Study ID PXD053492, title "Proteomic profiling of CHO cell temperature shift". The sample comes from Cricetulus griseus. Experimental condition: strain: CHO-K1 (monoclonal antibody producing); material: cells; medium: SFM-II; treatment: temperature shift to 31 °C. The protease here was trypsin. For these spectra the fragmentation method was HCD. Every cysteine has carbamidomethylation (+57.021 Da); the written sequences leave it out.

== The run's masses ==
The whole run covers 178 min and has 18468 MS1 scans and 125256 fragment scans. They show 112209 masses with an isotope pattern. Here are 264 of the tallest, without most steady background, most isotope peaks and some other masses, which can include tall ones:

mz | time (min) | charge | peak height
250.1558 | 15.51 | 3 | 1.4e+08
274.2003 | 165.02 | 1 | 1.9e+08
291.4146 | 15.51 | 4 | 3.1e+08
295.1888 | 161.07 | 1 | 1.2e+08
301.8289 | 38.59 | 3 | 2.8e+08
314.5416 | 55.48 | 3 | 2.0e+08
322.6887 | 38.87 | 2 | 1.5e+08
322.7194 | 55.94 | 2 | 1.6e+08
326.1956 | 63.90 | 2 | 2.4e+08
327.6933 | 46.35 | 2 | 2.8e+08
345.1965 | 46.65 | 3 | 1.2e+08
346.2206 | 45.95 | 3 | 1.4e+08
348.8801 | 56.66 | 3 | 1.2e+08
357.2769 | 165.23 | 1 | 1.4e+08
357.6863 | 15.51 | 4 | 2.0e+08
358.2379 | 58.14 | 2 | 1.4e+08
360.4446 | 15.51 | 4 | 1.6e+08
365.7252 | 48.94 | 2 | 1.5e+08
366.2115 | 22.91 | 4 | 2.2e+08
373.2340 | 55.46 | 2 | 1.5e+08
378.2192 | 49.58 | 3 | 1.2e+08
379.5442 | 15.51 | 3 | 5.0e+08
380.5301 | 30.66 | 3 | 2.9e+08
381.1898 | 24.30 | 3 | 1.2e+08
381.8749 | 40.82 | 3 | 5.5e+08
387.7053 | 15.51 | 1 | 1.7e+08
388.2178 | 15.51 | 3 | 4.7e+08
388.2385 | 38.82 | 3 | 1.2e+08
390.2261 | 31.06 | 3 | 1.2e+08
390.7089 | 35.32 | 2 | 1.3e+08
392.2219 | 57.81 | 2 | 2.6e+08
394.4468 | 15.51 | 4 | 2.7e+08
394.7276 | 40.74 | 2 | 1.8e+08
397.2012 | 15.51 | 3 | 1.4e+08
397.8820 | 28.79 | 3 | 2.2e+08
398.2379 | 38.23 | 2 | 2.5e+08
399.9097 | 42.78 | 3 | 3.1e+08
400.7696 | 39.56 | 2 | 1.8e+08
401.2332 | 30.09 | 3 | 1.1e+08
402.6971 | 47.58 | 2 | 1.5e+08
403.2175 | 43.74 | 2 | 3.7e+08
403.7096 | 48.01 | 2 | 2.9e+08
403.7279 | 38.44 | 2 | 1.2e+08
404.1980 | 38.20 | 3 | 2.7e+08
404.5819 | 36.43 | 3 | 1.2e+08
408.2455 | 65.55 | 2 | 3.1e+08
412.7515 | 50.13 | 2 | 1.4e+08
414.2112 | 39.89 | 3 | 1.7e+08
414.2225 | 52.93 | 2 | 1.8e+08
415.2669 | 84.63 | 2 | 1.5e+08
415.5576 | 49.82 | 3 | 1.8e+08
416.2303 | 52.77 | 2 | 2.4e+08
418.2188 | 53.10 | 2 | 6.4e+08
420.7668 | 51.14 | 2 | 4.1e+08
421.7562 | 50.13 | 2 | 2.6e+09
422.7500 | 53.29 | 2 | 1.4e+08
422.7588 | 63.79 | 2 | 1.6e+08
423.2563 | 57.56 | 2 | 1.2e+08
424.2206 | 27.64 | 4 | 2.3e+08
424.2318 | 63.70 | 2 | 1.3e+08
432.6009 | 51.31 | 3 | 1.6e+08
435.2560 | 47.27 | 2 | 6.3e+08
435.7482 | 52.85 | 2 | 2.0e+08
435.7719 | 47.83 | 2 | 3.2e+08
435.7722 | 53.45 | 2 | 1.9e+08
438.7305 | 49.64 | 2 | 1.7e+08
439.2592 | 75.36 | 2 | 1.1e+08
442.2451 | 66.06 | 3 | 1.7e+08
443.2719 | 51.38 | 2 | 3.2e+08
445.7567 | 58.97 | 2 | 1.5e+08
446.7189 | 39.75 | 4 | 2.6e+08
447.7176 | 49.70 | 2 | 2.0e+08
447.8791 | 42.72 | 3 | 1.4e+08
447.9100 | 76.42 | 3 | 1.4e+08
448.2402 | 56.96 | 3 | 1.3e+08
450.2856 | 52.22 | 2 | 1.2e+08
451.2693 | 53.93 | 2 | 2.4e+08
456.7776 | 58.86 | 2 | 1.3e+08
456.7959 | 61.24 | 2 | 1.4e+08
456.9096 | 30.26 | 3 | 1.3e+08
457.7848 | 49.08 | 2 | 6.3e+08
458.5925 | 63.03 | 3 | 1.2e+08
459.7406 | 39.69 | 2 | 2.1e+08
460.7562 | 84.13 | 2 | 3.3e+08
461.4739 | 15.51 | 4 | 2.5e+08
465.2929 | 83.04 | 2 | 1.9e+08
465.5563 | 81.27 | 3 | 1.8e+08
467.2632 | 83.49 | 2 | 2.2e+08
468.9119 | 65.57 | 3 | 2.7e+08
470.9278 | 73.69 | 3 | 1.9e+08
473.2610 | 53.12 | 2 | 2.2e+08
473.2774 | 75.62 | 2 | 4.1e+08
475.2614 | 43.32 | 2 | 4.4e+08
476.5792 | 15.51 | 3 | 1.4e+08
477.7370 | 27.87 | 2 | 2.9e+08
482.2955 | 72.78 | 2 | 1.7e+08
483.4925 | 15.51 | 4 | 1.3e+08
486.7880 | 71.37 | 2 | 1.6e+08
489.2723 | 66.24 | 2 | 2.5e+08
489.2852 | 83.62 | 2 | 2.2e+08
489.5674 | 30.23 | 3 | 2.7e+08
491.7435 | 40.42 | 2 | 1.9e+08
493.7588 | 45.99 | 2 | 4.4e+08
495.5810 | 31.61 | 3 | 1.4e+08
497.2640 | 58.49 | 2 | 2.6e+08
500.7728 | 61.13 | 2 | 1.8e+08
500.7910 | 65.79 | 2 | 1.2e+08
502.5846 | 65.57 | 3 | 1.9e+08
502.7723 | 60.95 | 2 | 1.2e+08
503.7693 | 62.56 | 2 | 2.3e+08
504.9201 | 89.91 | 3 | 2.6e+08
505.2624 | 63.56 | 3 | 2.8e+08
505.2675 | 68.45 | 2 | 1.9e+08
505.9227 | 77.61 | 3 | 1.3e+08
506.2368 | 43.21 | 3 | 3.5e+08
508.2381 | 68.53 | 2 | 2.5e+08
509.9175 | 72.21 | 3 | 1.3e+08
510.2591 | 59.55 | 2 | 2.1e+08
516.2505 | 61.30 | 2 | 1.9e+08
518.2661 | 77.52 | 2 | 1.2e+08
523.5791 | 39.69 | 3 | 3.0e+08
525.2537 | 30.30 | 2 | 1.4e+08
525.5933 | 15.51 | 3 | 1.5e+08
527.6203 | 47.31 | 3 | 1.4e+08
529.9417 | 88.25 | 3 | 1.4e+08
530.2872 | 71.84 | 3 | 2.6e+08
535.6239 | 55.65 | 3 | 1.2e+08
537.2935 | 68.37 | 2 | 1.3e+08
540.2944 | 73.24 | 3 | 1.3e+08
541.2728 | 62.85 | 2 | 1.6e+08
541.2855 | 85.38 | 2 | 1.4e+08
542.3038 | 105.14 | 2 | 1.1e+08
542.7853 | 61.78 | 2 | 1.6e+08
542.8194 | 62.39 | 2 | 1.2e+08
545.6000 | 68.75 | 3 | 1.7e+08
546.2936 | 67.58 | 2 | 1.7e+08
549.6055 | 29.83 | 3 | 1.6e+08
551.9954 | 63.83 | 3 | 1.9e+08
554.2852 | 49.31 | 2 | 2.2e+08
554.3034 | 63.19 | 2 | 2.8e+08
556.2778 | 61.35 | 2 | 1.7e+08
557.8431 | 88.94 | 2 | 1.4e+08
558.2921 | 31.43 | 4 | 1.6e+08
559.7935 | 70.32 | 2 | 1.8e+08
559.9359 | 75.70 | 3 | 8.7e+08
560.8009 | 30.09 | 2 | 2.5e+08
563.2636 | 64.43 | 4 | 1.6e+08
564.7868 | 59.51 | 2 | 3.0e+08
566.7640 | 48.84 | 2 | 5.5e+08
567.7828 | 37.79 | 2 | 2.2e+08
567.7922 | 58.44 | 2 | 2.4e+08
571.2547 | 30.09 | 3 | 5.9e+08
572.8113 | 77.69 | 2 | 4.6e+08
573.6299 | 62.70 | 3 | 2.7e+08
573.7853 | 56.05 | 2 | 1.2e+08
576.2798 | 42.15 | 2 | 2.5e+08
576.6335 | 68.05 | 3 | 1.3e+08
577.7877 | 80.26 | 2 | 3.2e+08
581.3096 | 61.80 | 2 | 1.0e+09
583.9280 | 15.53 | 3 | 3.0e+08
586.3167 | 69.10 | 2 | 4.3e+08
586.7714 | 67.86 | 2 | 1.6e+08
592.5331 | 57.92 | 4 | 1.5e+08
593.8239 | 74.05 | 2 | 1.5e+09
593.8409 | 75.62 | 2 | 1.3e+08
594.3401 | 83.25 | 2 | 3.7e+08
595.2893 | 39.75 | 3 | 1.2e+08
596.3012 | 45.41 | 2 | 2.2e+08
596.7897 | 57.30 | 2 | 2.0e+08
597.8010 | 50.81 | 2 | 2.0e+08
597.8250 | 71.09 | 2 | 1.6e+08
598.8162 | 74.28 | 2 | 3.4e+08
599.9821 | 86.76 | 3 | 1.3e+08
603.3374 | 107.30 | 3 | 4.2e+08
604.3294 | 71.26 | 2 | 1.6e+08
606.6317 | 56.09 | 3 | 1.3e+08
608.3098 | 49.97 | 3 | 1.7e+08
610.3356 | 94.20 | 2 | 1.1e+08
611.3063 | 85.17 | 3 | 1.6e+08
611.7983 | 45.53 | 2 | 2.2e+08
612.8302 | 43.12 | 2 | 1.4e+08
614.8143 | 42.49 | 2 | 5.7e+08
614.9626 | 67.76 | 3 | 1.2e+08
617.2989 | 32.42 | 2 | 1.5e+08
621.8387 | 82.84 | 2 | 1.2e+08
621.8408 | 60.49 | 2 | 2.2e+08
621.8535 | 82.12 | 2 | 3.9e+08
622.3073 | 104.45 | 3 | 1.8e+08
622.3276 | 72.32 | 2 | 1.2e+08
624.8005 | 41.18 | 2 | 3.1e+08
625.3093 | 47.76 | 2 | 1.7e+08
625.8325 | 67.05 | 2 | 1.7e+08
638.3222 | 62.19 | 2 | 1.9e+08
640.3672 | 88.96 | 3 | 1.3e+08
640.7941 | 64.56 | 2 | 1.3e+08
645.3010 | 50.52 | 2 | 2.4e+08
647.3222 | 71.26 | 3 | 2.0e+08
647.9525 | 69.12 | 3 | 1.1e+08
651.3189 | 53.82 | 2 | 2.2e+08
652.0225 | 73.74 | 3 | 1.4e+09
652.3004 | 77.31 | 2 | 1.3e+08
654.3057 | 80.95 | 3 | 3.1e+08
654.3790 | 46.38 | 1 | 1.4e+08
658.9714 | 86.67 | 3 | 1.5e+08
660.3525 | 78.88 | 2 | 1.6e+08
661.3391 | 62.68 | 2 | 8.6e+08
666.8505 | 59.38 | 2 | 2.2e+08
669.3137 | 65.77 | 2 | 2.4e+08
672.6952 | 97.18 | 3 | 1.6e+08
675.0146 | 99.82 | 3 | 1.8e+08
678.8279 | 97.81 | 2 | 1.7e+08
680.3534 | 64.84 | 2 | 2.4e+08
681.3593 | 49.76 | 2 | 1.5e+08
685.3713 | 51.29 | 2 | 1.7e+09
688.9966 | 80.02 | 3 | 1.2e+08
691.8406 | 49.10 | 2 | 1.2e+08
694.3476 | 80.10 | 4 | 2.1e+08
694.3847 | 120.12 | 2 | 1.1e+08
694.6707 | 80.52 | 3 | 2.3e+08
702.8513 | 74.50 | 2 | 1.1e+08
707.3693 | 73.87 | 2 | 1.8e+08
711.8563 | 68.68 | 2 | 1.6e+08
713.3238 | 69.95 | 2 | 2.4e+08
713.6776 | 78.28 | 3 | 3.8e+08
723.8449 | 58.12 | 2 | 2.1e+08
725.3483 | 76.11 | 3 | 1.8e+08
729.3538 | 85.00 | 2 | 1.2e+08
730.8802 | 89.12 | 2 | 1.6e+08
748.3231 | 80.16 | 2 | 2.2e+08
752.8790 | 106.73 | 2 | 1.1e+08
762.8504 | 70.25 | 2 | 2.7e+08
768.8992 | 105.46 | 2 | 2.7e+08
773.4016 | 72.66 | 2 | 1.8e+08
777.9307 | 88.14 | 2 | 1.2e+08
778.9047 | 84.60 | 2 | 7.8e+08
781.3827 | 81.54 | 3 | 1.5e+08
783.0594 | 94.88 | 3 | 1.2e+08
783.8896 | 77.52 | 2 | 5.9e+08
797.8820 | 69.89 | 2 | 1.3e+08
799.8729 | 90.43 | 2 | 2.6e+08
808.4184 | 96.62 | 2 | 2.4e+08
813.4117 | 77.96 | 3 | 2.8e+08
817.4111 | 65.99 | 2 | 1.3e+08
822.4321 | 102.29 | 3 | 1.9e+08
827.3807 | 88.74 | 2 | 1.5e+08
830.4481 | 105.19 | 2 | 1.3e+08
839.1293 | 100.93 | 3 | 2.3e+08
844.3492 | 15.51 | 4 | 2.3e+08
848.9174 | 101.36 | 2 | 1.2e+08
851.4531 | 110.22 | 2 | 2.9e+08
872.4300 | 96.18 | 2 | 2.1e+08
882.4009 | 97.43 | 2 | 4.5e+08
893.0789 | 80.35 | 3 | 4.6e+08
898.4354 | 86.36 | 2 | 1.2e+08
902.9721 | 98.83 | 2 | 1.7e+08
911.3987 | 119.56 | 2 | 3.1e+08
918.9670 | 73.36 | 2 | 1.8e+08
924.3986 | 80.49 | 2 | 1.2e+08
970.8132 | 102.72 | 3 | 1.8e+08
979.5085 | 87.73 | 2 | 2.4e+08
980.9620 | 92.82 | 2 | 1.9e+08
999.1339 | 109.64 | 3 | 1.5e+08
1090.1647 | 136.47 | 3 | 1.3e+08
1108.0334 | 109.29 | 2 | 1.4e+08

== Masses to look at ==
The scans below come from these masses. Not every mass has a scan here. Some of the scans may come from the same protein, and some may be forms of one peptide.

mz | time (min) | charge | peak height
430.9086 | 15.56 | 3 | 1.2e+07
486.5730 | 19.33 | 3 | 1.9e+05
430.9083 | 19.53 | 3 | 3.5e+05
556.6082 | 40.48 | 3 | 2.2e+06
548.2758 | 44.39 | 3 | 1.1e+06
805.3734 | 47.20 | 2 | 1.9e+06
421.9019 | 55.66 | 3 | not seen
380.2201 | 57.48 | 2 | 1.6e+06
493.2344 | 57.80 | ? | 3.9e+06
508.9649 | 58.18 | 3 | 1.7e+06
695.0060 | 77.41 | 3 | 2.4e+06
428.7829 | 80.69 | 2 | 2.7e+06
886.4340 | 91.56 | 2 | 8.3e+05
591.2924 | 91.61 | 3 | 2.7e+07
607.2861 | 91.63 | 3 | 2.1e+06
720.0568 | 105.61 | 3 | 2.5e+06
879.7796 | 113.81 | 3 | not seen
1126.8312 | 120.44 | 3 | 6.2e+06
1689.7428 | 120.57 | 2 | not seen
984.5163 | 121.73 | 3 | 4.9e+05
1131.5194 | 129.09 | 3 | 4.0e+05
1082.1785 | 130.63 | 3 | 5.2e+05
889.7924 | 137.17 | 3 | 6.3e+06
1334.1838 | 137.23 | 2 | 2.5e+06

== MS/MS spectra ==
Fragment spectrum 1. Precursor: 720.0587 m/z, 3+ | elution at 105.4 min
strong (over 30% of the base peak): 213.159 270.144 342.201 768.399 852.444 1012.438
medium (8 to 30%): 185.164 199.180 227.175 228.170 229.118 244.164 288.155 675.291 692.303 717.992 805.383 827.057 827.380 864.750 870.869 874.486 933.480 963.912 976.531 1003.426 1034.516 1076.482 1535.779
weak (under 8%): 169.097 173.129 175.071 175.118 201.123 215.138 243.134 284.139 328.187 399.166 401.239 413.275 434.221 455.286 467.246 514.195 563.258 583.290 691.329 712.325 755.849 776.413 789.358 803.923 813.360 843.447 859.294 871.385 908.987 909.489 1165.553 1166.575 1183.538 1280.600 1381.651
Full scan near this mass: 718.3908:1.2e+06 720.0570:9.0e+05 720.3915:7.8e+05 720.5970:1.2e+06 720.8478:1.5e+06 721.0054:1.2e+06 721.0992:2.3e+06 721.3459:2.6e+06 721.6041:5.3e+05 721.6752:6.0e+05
Annotation:
342.201: b3
852.444: y16(2+)
768.399: y14(2+)
213.159: b2
185.164: a2
976.531: y9
1535.779: y14
244.164: y2
776.413: y7
843.447: y16-H2O(2+)
909.489: y17(2+)+i
803.923: y15(2+)
455.286: b4
908.987: y17(2+)
Candidate: IVELPAPSDFLSLSSETKPK, 90%
From: Enhancer of mRNA-decapping protein 4 (Edc4, A0A9J7FMR8)
Apparently also in the isolation window: SSILLDVKPWDDETDMTKLEECVR/4 at m/z 720.60, with b2 175.071, y1 175.118, b3 288.155, b4 401.239, y3 434.221, y4 563.258, y5 692.303, y6 805.383, y7 933.480, y10 1280.600, y11 1381.651

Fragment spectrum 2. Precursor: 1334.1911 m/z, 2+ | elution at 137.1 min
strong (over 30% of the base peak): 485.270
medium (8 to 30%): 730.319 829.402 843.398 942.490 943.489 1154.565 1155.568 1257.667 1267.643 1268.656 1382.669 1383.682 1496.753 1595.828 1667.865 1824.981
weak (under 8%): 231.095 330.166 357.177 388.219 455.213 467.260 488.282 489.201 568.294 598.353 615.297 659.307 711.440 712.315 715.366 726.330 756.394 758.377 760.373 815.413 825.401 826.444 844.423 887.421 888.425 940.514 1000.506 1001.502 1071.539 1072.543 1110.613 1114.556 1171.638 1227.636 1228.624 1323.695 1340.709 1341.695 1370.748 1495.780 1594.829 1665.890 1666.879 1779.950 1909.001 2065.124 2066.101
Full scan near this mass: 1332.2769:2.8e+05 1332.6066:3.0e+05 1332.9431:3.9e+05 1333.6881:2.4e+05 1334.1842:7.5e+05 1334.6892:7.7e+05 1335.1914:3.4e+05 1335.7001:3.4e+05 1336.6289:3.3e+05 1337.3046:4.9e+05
Annotation:
485.270: y5
1824.981: y17
730.319: b7
843.398: b8
1257.667: y12
1110.613: y11
388.219: y4
231.095: b2
1370.748: y13
825.401: b8-H2O
330.166: b3
598.353: y6
467.260: y5-H2O
712.315: b7-H2O
568.294: int PEEVL
715.366: int PEEVLF
815.413: a8
455.213: int PEEV
711.440: y7
Candidate: TEVLDDGLPEEVLFGNLDLLPPSGK, 90%
From: Cell cycle and apoptosis regulator protein 2 isoform X2 (Ccar2, A0A9J7F066)
Apparently also in the isolation window: MVEEIGVELAVLDLPDLPEDELAR/2 at m/z 1333.18, with y4 488.282, b4 489.201, b6 659.307, b7 758.377, y7 829.402, y8 942.490, b10 1071.539, y10 1154.565, y11 1267.643, y12 1382.669, y14 1594.829

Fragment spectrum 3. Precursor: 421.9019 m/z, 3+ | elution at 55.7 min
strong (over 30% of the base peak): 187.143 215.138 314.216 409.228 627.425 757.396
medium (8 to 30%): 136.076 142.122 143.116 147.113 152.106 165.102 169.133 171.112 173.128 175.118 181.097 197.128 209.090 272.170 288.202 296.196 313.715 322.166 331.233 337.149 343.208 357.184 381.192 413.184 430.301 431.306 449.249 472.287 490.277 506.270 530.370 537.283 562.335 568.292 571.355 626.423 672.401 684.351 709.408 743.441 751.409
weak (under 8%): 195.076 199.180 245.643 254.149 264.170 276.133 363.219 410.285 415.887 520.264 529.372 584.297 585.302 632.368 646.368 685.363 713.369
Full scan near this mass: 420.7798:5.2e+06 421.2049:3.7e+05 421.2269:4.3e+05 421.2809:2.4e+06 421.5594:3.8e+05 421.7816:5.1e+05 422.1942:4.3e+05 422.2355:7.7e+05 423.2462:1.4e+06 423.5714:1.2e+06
Annotation:
409.228: y3
175.118: y1
337.149: b3-NH3
684.351: y5
449.249: b4-H2O
562.335: b5-H2O
209.090: b2-NH3
537.283: y4
709.408: b6-H2O
520.264: y4-NH3
Candidate: QPQLIFQPHR, 80%; alternatively none of these, 20%
From: Cell cycle and apoptosis regulator protein 2 isoform X2 (Ccar2, A0A9J7F066), if the peptide is right

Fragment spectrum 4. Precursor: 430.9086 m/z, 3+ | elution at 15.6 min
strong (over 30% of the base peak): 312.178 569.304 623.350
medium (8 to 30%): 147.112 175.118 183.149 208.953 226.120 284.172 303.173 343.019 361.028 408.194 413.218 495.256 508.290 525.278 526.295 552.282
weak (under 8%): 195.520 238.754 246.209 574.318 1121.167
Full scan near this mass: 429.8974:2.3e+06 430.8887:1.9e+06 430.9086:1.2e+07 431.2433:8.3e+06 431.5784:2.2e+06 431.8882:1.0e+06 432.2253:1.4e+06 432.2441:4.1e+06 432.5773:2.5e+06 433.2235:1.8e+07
Annotation:
623.350: y5
312.178: y5(2+)
569.304: b6
284.172: y2
303.173: y5-H2O(2+)
147.112: y1
526.295: y4
226.120: int PGA
413.218: y3
508.290: y4-H2O
552.282: b6-NH3
Candidate: NTKPGAVPIEHK, 99%
From: Cell cycle and apoptosis regulator protein 2 isoform X2 (Ccar2, A0A9J7F066)

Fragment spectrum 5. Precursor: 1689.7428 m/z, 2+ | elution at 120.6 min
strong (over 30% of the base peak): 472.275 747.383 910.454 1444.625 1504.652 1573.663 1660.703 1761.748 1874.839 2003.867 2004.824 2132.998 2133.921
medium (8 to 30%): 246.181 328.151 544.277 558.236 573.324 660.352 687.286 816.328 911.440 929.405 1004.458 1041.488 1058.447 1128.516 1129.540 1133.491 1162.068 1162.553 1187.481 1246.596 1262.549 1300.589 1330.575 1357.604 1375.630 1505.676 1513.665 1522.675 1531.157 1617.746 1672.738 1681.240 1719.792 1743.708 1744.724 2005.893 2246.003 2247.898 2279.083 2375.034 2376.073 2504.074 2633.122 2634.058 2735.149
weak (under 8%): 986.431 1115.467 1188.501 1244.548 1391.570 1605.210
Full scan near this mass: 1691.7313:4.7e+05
Annotation:
1761.748: y16
472.275: y4
1660.703: y15
747.383: y7
1874.839: y17
2003.867: y18
1504.652: b13
1444.625: y13
910.454: y8
1573.663: y14
1133.491: b10
1128.516: y10
2246.003: y20
1246.596: b11
573.324: y5
1617.746: b14
1531.157: y27(2+)
1330.575: y12
1375.630: b12
929.405: y17-NH3(2+)
660.352: y6
1058.447: y19-NH3(2+)
246.181: y2
2375.034: y21
558.236: int PETTE
1681.240: parent-NH3(2+)
1004.458: b9
2504.074: y22
1041.488: y9
1744.724: y16-NH3
328.151: int PET
2633.122: y23
1522.675: y27-NH3(2+)
1357.604: b12-H2O
544.277: b5
1743.708: y16-H2O
986.431: b9-H2O
Candidate: IGFPETTEEELEEITSENSDSMYSSTPEVK, 99%
From: Serine-threonine kinase receptor-associated protein (Strap, A0A8C2LHH8)

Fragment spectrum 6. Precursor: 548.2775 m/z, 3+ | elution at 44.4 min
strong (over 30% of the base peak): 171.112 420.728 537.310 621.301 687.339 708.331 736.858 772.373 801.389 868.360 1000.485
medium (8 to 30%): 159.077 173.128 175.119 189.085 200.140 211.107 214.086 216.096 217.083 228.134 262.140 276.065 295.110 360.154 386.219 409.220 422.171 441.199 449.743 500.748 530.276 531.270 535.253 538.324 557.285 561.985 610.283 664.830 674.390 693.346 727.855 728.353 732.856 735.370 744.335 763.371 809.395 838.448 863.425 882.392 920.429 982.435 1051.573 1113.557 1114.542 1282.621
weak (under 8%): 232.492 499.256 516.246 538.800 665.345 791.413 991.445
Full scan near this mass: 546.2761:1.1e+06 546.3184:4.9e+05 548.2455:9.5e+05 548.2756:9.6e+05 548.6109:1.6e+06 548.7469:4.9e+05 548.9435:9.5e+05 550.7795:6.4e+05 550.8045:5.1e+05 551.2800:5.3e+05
Annotation:
736.858: y13(2+)
171.112: b2
1000.485: y8
772.373: y14(2+)
422.171: y3
763.371: b8-NH3
693.346: y12(2+)
500.748: y8(2+)
863.425: y7
735.370: y6
262.140: y2
728.353: y13-NH3(2+)
664.830: y11(2+)
535.253: y4
727.855: y13-H2O(2+)
216.096: int ASG
1113.557: y9
557.285: y9(2+)
Candidate: VASGSQIHQSLLCDK, 99%
From: Translation initiation factor eIF2B subunit epsilon (A0A8C2LPW1)
Apparently also in the isolation window: LNCSPDSFR/2 at m/z 548.24, with y1 175.119, b2 228.134, y3 409.220, y5 621.301, y6 708.331, y7 868.360

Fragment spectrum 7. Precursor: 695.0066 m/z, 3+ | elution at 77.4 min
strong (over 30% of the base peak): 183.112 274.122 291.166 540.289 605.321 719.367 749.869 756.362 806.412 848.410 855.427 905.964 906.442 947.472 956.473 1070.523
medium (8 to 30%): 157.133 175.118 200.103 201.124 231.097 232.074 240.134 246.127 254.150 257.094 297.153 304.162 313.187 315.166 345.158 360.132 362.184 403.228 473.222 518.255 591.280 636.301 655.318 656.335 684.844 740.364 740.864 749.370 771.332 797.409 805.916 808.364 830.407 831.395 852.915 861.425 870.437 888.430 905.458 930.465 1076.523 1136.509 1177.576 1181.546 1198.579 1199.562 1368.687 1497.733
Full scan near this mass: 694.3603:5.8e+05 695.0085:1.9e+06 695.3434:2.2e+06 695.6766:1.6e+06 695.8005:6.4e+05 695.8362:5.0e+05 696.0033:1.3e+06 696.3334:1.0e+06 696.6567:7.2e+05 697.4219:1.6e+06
Annotation:
274.122: b2
756.362: y6
1070.523: y9
540.289: y4
855.427: y7
183.112: int TV-H2O
956.473: y8
749.869: y13(2+)+i
1198.579: y10
684.844: y12(2+)
749.370: y13(2+)
905.458: y16(2+)
861.425: y15-NH3(2+)
345.158: b3
1368.687: y12
201.124: int TV
740.864: y13-NH3(2+)
246.127: a2
200.103: int AQ
360.132: int CAQ
473.222: b4
175.118: y1
740.364: y13-H2O(2+)
1181.546: y10-NH3
655.318: y5
315.166: int NTV
591.280: y10-NH3(2+)
304.162: y2
805.916: y14(2+)
1497.733: y13
313.187: int AQL
403.228: y3
232.074: int CA
656.335: y11(2+)
297.153: int NTV-H2O
797.409: y14-NH3(2+)
Candidate: LCAQLEGLQNTVTDHVER, 99%
From: Enhancer of mRNA-decapping protein 4 (Edc4, A0A9J7FMR8)

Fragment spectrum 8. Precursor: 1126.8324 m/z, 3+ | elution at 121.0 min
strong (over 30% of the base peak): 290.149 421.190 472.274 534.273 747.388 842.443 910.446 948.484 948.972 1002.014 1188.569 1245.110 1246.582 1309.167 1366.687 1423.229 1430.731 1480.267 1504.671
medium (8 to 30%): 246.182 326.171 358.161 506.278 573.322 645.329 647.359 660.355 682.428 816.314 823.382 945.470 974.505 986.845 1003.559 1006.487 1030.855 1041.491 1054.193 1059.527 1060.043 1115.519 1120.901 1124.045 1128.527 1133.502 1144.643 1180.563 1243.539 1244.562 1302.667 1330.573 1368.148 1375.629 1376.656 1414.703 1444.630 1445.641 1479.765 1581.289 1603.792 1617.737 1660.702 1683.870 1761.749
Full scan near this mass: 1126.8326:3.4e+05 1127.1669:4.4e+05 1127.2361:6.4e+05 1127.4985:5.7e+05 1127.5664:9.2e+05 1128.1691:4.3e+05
Same neutral mass as scan 5, at another charge and at about the same time. The peaks in common include that scan's y7, y8, y9, y10, y12, y13, y15 and y16.
Annotation:
472.274: y4
747.388: y7
910.446: y8
1246.582: b11
1504.671: b13
1375.629: b12
573.322: y5
1445.641: y13+i
1128.527: y10
1330.573: y12
1444.630: y13
1761.749: y16
326.171: int PEV
1133.502: b10
1660.702: y15
660.355: y6
1041.491: y9
1243.539: y11
246.182: y2
645.329: b6
1617.737: b14
Candidate: IGFPETTEEELEEITSENSDSMYSSTPEVK, 99%
From: Serine-threonine kinase receptor-associated protein (Strap, A0A8C2LHH8)
Apparently also in the isolation window: AFAMIIDKLEEDINSSMTNSTAASRPPVTLR/3 at m/z 1126.90, with b3 290.149, b4 421.190, b5 534.273, b6 647.359, y6 682.428, b9 1003.559

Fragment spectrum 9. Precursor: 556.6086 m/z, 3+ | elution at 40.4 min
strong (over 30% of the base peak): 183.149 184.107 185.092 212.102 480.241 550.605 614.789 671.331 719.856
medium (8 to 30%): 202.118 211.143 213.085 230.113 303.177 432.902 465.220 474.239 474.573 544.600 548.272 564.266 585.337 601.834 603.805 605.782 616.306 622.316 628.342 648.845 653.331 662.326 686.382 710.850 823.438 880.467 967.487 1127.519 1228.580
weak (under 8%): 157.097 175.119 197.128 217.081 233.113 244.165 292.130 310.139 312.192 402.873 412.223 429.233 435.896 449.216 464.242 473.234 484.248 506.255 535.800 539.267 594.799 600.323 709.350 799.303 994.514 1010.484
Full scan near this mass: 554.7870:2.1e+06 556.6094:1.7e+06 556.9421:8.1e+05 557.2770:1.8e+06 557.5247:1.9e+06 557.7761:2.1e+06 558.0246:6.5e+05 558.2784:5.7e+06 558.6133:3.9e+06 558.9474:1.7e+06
Annotation:
719.856: y13(2+)
614.789: y11(2+)
480.241: y13(3+)
671.331: y12(2+)
183.149: int PL-CO
550.605: parent-H2O(3+)
212.102: b2-H2O
710.850: y13-H2O(2+)
686.382: y6
202.118: a2
1228.580: y11
967.487: y9
230.113: b2
1127.519: y10
211.143: int PL
880.467: y8
564.266: y10(2+)
605.782: y11-H2O(2+)
213.085: b2-NH3
823.438: y7
662.326: y12-H2O(2+)
585.337: y5
312.192: int TPL
429.233: y4
412.223: y7(2+)
709.350: b13-H2O(2+)
310.139: b3-NH3
197.128: int PV
484.248: y9(2+)
233.113: y2
Candidate: QTPLTCSGHTRPVVD, 99%
From: Serine-threonine kinase receptor-associated protein (Strap, A0A8C2LHH8)

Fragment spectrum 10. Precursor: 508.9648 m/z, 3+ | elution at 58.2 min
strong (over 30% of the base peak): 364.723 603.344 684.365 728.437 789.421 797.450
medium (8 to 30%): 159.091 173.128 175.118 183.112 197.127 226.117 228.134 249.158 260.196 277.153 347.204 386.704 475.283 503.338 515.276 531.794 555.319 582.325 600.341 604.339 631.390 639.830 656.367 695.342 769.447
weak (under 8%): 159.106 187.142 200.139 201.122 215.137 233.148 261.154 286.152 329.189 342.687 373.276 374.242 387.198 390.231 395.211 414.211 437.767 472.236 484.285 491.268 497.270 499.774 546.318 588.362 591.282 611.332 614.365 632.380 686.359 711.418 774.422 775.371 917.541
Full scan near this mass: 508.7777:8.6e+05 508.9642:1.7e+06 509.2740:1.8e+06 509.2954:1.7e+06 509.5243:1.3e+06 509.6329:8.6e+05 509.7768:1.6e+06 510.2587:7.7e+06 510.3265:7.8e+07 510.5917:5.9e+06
Annotation:
684.365: b6
728.437: y6
364.723: y6(2+)
797.450: b7
631.390: y5
555.319: b5
656.367: a6
484.285: b4
200.139: y3-NH3(2+)
614.365: y5-NH3
711.418: y6-NH3
342.687: b6(2+)
Candidate: DRVLAELPQSLRK, 99%
From: Ras-related protein Rab-34 (Rab34, A0A9J7K0Q7)
Apparently also in the isolation window: GAVWGATLNK/2 at m/z 508.78, with b3 228.134, y2 261.154, y3 374.242, b4 414.211, y4 475.283, y6 603.344, y7 789.421

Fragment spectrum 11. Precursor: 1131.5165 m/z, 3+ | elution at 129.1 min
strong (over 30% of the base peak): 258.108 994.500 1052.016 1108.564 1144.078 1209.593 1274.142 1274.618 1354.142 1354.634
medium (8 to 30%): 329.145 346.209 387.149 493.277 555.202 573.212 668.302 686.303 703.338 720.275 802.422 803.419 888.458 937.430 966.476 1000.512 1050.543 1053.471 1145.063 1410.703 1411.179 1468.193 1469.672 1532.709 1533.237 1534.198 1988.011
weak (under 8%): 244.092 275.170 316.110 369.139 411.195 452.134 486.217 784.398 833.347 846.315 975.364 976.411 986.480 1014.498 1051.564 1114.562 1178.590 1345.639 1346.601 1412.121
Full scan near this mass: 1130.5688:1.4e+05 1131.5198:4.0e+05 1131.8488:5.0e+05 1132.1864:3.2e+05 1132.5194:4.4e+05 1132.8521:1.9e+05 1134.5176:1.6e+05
Annotation:
994.500: y18(2+)
1354.634: y24(2+)+i
1144.078: y21(2+)
1209.593: y22(2+)
1052.016: y19(2+)
1354.142: y24(2+)
1274.142: y23(2+)
1108.564: y20(2+)
258.108: b3
686.303: b7
1468.193: y26(2+)
888.458: y16(2+)
937.430: y9
387.149: int AAED
493.277: y5
1988.011: y18
346.209: y4
1410.703: y25(2+)
1532.709: y27(2+)
573.212: b6
555.202: b6-H2O
329.145: b4
846.315: b8
975.364: b9
275.170: y3
1345.639: y24-NH3(2+)
Candidate: GEAAEDLCEMALDPDLLLLRDDGEEEFAGAK, 99%
From: Cell cycle and apoptosis regulator protein 2 isoform X2 (Ccar2, A0A9J7F066)

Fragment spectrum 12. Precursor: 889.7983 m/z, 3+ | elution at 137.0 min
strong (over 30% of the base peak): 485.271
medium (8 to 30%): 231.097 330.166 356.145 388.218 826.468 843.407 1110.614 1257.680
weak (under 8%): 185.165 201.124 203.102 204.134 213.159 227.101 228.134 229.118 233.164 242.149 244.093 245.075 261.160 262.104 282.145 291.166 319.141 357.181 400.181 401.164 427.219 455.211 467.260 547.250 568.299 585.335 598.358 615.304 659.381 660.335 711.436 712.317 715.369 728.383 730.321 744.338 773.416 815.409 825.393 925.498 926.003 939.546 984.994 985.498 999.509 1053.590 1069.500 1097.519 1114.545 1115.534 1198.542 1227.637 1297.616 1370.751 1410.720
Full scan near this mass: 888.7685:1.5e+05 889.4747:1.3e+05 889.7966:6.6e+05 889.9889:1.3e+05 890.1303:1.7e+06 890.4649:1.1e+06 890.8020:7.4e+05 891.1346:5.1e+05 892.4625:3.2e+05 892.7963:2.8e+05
Same neutral mass as scan 2, at another charge and at about the same time. Recurring here: that scan's b8, y4, y5, y6, y7, y11, y12 and y13.
Annotation:
485.271: y5
843.407: b8
231.097: b2
356.145: int PEE
826.468: y8
1110.614: y11
330.166: b3
388.218: y4
1257.680: y12
455.211: int PEEV
825.393: b8-H2O
598.358: y6
730.321: b7
227.101: int PE
568.299: int PEEVL
203.102: a2
1297.616: b12
1198.542: b11
467.260: y5-H2O
213.159: int VL
1053.590: y10
233.164: int LF-CO
815.409: a8
185.165: int VL-CO
715.369: int PEEVLF
711.436: y7
939.546: y9
1370.751: y13
282.145: int PPS
712.317: b7-H2O
291.166: y3
229.118: int EV
319.141: int FGN
401.164: int LDDG
204.134: y2
201.124: int EV-CO
261.160: int LF
1069.500: b10
228.134: int NL
400.181: int GNLD
Candidate: TEVLDDGLPEEVLFGNLDLLPPSGK, 99%
From: Cell cycle and apoptosis regulator protein 2 isoform X2 (Ccar2, A0A9J7F066)

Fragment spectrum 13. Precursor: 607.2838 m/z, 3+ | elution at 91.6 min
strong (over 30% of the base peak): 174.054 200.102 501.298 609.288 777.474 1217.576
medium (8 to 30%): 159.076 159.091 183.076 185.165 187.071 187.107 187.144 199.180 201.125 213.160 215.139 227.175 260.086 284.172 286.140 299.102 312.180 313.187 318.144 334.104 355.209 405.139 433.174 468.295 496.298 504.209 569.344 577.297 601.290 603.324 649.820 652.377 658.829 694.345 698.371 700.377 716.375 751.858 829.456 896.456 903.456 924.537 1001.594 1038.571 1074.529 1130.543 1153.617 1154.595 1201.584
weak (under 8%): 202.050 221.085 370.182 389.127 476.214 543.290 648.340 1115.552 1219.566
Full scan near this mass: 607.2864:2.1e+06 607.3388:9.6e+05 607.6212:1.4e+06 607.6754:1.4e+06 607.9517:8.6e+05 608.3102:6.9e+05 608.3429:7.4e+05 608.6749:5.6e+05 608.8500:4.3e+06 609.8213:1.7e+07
Annotation:
1217.576: y11
609.288: y11(2+)
569.344: y5
504.209: b4
355.209: y3
716.375: y6
284.172: y2
405.139: int W[Dioxidation]DA
1130.543: y10
286.140: int DAV
829.456: y7
694.345: y13(2+)
601.290: parent-H2O(3+)
433.174: b3
751.858: y14(2+)
652.377: y6-CH4SO
318.144: b2
658.829: y12(2+)
159.091: W immonium
468.295: y4
577.297: y11-CH4SO(2+)
698.371: y6-H2O
649.820: y12-H2O(2+)
260.086: int SGD
476.214: a4
389.127: int SGDE
Candidate: VW[Dioxidation]DAVSGDELM[Oxidation]TLAHK, 90%
From: Serine-threonine kinase receptor-associated protein (Strap, A0A8C2LHH8)

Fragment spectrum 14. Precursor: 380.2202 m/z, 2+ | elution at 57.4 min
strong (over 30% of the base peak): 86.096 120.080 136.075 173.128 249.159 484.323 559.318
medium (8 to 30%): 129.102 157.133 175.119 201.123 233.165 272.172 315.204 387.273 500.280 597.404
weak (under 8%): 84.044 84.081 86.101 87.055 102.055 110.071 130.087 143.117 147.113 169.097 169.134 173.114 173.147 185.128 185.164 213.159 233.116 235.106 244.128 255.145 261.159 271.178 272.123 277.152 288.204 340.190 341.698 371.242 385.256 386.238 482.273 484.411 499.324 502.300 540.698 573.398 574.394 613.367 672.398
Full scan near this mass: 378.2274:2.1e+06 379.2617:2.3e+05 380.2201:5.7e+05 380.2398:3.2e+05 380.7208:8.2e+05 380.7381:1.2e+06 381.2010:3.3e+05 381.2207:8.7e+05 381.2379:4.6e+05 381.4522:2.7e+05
Annotation:
173.128: a2
559.318: y5
86.096: L/I immonium
175.119: y1
201.123: b2
387.273: y3
288.204: y2
502.300: y4
272.123: int GDV
213.159: int VL
185.164: int VL-CO
271.178: y2-NH3
672.398: y6
Candidate: SLGDVLR, 99%
From: Translation initiation factor eIF2B subunit epsilon (A0A8C2LPW1)

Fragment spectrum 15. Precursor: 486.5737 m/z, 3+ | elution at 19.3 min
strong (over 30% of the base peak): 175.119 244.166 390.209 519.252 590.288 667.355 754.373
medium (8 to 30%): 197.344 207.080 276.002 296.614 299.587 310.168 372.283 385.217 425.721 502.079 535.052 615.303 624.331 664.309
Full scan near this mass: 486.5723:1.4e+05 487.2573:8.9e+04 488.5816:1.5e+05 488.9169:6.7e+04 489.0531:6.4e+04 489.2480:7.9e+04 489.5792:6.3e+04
Annotation:
390.209: y3
519.252: y4
590.288: y5
175.119: y1
754.373: b8
667.355: b7
664.309: y13-NH3(2+)
385.217: b3
615.303: y12(2+)
Candidate: LDRPAGGSNAESQR, 99%
From: Enhancer of mRNA-decapping protein 4 (Edc4, A0A9J7FMR8)

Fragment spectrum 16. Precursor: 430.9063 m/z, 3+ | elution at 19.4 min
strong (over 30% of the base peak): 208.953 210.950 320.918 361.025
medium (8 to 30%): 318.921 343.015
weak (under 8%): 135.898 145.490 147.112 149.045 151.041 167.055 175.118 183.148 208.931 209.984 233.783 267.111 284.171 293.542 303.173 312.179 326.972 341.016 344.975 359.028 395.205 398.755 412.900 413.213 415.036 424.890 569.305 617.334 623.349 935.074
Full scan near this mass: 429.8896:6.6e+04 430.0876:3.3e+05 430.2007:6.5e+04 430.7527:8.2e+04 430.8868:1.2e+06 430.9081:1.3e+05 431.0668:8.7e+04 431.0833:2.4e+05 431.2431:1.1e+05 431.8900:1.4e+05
Same precursor as scan 4, but 4 min later. Recurring here: scan 4's b6, y1, y2, y3, y5 and y5(2+).
Annotation:
623.349: y5
312.179: y5(2+)
569.305: b6
303.173: y5-H2O(2+)
284.171: y2
147.112: y1
395.205: y3-H2O
413.213: y3
Candidate: NTKPGAVPIEHK, 90%
From: Cell cycle and apoptosis regulator protein 2 isoform X2 (Ccar2, A0A9J7F066)

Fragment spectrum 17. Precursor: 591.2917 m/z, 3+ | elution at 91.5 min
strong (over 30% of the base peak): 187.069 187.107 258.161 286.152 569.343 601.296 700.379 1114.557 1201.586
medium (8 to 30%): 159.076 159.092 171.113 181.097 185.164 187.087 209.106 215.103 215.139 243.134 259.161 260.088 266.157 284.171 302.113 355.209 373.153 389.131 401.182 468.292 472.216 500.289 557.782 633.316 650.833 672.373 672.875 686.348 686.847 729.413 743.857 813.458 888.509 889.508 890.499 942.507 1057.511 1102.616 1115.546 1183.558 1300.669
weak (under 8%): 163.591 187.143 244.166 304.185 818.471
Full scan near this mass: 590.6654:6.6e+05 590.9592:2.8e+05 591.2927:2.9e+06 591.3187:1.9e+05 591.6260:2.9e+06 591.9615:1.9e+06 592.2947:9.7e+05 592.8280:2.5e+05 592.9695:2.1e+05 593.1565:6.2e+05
Relative to scan 13, this peptide measures about 47.98 Da lighter. Shared peaks include that scan's y2, y3, y4 and y5.
Annotation:
1201.586: y11
258.161: a2
700.379: y6
601.296: y11(2+)
187.107: int VS
286.152: b2
1114.557: y10
569.343: y5
813.458: y7
284.171: y2
159.092: W immonium
355.209: y3
401.182: b3
373.153: int WDA
942.507: y8
302.113: int WD
650.833: y12(2+)
472.216: b4
743.857: y14(2+)
468.292: y4
557.782: y10(2+)
243.134: int EL
686.847: y13(2+)+i
389.131: int SGDE
1300.669: y12
260.088: int SGD
215.139: int TL
686.348: y13(2+)
171.113: int AV
187.143: int TL-CO
Candidate: VWDAVSGDELMTLAHK, 99%
From: Serine-threonine kinase receptor-associated protein (Strap, A0A8C2LHH8)

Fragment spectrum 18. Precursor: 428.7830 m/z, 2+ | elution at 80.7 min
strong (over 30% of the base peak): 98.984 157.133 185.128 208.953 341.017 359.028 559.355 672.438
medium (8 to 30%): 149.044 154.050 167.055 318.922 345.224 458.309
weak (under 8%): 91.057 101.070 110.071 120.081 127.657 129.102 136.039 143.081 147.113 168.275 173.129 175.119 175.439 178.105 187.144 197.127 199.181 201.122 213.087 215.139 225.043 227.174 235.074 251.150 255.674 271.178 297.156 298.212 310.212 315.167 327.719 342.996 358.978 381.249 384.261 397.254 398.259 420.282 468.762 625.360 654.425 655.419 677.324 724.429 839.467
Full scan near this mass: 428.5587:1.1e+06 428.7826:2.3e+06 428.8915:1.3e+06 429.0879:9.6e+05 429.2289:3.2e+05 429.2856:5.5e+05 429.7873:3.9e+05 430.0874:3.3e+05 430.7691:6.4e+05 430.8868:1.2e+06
Annotation:
157.133: a2
672.438: y6
559.355: y5
185.128: b2
458.309: y4
345.224: y3
215.139: int LT
175.119: y1
199.181: int LL-CO
327.719: y6-H2O(2+)
384.261: y7-H2O(2+)
187.144: int LT-CO
298.212: b3
227.174: int LL
655.419: y6-NH3
654.425: y6-H2O
197.127: int LT-H2O
381.249: b4-H2O
271.178: y2-NH3
Candidate: ALLTLGIR, 99%
From: Cell cycle and apoptosis regulator protein 2 isoform X2 (Ccar2, A0A9J7F066)

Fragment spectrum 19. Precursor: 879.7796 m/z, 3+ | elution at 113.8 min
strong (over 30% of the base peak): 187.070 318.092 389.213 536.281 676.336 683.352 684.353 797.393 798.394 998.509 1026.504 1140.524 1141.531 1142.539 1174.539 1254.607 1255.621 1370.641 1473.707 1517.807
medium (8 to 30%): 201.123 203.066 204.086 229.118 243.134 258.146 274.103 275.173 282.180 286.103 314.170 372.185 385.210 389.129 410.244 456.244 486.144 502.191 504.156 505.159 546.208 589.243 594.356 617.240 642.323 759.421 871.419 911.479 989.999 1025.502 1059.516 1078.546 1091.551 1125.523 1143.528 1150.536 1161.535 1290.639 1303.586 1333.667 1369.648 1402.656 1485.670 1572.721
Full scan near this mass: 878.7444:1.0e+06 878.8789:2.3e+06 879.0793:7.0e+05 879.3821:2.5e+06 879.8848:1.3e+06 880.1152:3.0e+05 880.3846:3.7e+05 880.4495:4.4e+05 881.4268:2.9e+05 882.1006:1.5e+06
Annotation:
998.509: y19(2+)
1174.539: y11
1473.707: y14
1059.516: y10
1402.656: y13
456.244: b5
1091.551: y20(2+)
1303.586: y12
642.323: b6
385.210: b4
258.146: y2-H2O
989.999: y19-NH3(2+)
Candidate: AALEAWPALQIAVEN[Deamidated]GFGGVHTQEK, 90%
From: Pre-rRNA-processing protein TSR2 homolog (Tsr2, A0A061HUT4)

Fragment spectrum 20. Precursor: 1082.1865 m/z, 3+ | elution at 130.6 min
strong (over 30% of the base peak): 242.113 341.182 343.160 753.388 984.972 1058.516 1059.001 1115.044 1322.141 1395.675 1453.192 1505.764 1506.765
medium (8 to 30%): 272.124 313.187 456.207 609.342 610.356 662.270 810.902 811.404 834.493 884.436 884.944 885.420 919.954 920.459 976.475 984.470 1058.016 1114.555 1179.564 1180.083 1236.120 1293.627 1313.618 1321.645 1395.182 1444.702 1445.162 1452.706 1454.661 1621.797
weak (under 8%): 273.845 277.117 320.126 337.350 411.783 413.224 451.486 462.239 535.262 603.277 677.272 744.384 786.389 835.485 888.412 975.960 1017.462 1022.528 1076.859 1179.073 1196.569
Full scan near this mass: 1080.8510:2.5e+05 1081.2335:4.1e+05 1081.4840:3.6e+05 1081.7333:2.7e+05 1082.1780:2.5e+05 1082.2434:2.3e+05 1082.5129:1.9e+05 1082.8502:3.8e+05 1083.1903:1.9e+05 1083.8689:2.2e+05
Annotation:
242.113: b3
1506.765: y13+i
753.388: y13(2+)
1505.764: y13
343.160: int AGVD
341.182: b4
984.972: y17(2+)+i
1395.675: y24(2+)+i
920.459: y16(2+)+i
609.342: y5
456.207: b5
834.493: y7
1058.016: y18(2+)
984.470: y17(2+)
811.404: y14(2+)+i
919.954: y16(2+)
1395.182: y24(2+)
884.944: y15(2+)+i
1321.645: y23(2+)
272.124: int GVD
1452.706: y25(2+)
884.436: y15(2+)
313.187: a4
1114.555: y19(2+)
810.902: y14(2+)
1179.073: y20(2+)
888.412: b9
1017.462: b10
744.384: y13-H2O(2+)
975.960: y17-NH3(2+)
603.277: b6
413.224: y3
320.126: int DFG
Candidate: [Acetyl]-AAGVDFGDLELFEAFDPQEESTPKPVHTR, 99%
From: Zinc finger CCHC domain-containing protein 8 (Zcchc8, G3H270)

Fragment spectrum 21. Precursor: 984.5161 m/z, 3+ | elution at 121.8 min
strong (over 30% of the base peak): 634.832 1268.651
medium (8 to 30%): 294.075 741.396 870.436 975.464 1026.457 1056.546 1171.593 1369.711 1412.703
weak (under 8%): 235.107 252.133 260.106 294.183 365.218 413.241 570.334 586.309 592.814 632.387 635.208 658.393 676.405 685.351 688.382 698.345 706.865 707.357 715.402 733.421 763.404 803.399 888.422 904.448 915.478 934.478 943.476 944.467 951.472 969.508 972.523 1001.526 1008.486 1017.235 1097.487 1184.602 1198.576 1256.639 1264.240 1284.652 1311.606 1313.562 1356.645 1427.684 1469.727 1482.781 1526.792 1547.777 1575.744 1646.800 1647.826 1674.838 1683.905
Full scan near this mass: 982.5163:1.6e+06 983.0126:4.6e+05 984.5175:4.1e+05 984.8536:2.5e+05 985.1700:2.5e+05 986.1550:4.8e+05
Annotation:
634.832: y12(2+)
1268.651: y12
1171.593: y11
1056.546: y10-H2O
1369.711: y13
972.523: y19(2+)
951.472: b10
904.448: y8
586.309: y11(2+)
685.351: y13(2+)
688.382: y6
1184.602: b13-H2O
915.478: y18-NH3(2+)
1482.781: y14
365.218: int LGPP
1683.905: b18
1008.486: b11
235.107: b2
803.399: y7
252.133: int GPP
Candidate: FSGSASTSLLGPPPGLLTPPVATDLSQNAR, 90%
From: Cell cycle and apoptosis regulator protein 2 isoform X2 (Ccar2, A0A9J7F066)

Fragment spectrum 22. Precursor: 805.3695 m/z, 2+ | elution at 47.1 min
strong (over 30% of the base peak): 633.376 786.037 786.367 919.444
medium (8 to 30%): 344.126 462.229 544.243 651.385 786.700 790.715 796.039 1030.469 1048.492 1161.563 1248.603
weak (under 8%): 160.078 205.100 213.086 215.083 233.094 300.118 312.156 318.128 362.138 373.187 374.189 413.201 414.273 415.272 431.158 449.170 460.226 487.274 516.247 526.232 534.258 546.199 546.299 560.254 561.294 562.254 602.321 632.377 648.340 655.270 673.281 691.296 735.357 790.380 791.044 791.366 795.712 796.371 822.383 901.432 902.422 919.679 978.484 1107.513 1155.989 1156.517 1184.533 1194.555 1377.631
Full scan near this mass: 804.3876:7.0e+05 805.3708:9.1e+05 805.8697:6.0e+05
Annotation:
919.444: y10
1048.492: y11
462.229: y5
344.126: b3-H2O
1248.603: y13
1030.469: y11-H2O
544.243: b5-H2O
1161.563: y12
215.083: b2-H2O
233.094: b2
431.158: b4-H2O
902.422: y10-NH3
205.100: a2
673.281: b6-H2O
901.432: y10-H2O
1377.631: y14
449.170: b4
691.296: b6
822.383: y9
300.118: int TES-H2O
318.128: int TES
796.371: parent-H2O(2+)
735.357: y8
460.226: y10(2+)
648.340: y7
562.254: b5
561.294: y6
534.258: a5
362.138: b3
Candidate: MTESLEPSSSVGSNGK, 99%
From: Ras-related protein Rab-3 (LOC100755455, A0A9J7FSM1)

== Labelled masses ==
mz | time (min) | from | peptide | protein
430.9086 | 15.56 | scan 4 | NTKPGAVPIEHK | Ccar2
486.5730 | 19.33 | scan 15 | LDRPAGGSNAESQR | Edc4
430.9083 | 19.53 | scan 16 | NTKPGAVPIEHK | Ccar2
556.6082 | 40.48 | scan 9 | QTPLTCSGHTRPVVD | Strap
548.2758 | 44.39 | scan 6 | VASGSQIHQSLLCDK | Translation initiation factor eIF2B subunit epsilon (A0A8C2LPW1)
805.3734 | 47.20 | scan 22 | MTESLEPSSSVGSNGK | Ras-related protein Rab-3 (A0A9J7FSM1)
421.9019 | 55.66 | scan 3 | QPQLIFQPHR (uncertain) | Ccar2, if the peptide is right
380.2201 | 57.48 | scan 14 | SLGDVLR | Translation initiation factor eIF2B subunit epsilon (A0A8C2LPW1)
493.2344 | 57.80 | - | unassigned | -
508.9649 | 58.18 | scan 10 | DRVLAELPQSLRK | Rab34
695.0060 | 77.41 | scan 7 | LCAQLEGLQNTVTDHVER | Edc4
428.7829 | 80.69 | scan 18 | ALLTLGIR | Ccar2
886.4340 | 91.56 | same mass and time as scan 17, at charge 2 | VWDAVSGDELMTLAHK | Strap
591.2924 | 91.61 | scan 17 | VWDAVSGDELMTLAHK | Strap
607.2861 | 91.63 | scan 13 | VW[Dioxidation]DAVSGDELM[Oxidation]TLAHK | Strap
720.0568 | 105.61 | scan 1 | IVELPAPSDFLSLSSETKPK | Edc4
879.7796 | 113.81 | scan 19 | AALEAWPALQIAVEN[Deamidated]GFGGVHTQEK | Tsr2
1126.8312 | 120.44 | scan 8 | IGFPETTEEELEEITSENSDSMYSSTPEVK | Strap
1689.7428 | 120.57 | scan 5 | IGFPETTEEELEEITSENSDSMYSSTPEVK | Strap
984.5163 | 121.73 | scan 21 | FSGSASTSLLGPPPGLLTPPVATDLSQNAR | Ccar2
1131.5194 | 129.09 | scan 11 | GEAAEDLCEMALDPDLLLLRDDGEEEFAGAK | Ccar2
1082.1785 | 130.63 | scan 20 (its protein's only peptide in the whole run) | [Acetyl]-AAGVDFGDLELFEAFDPQEESTPKPVHTR | Zcchc8 (rests on one peptide)
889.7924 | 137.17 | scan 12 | TEVLDDGLPEEVLFGNLDLLPPSGK | Ccar2
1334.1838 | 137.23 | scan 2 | TEVLDDGLPEEVLFGNLDLLPPSGK | Ccar2

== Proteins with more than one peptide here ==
- Scans 1, 7 and 15: 3 peptides of Enhancer of mRNA-decapping protein 4 (Edc4, A0A9J7FMR8). These scans cover residues 22-35, 576-595 and 994-1011 of its 1420 residues.
- Scans 2, 4, 11, 12, 16, 18 and 21: 5 peptides of Cell cycle and apoptosis regulator protein 2 isoform X2 (Ccar2, A0A9J7F066). These scans cover residues 62-91, 674-704, 765-772 and 801-837 of its 960 residues. Scan 3 may belong here too.
- Scans 5, 8, 9, 13 and 17: 3 peptides of Serine-threonine kinase receptor-associated protein (Strap, A0A8C2LHH8). These scans cover residues 5-19, 85-100 and 320-349 of its 350 residues.
- Scans 6 and 14: 2 peptides of Translation initiation factor eIF2B subunit epsilon (A0A8C2LPW1). These scans cover residues 126-132 and 398-412 of its 717 residues.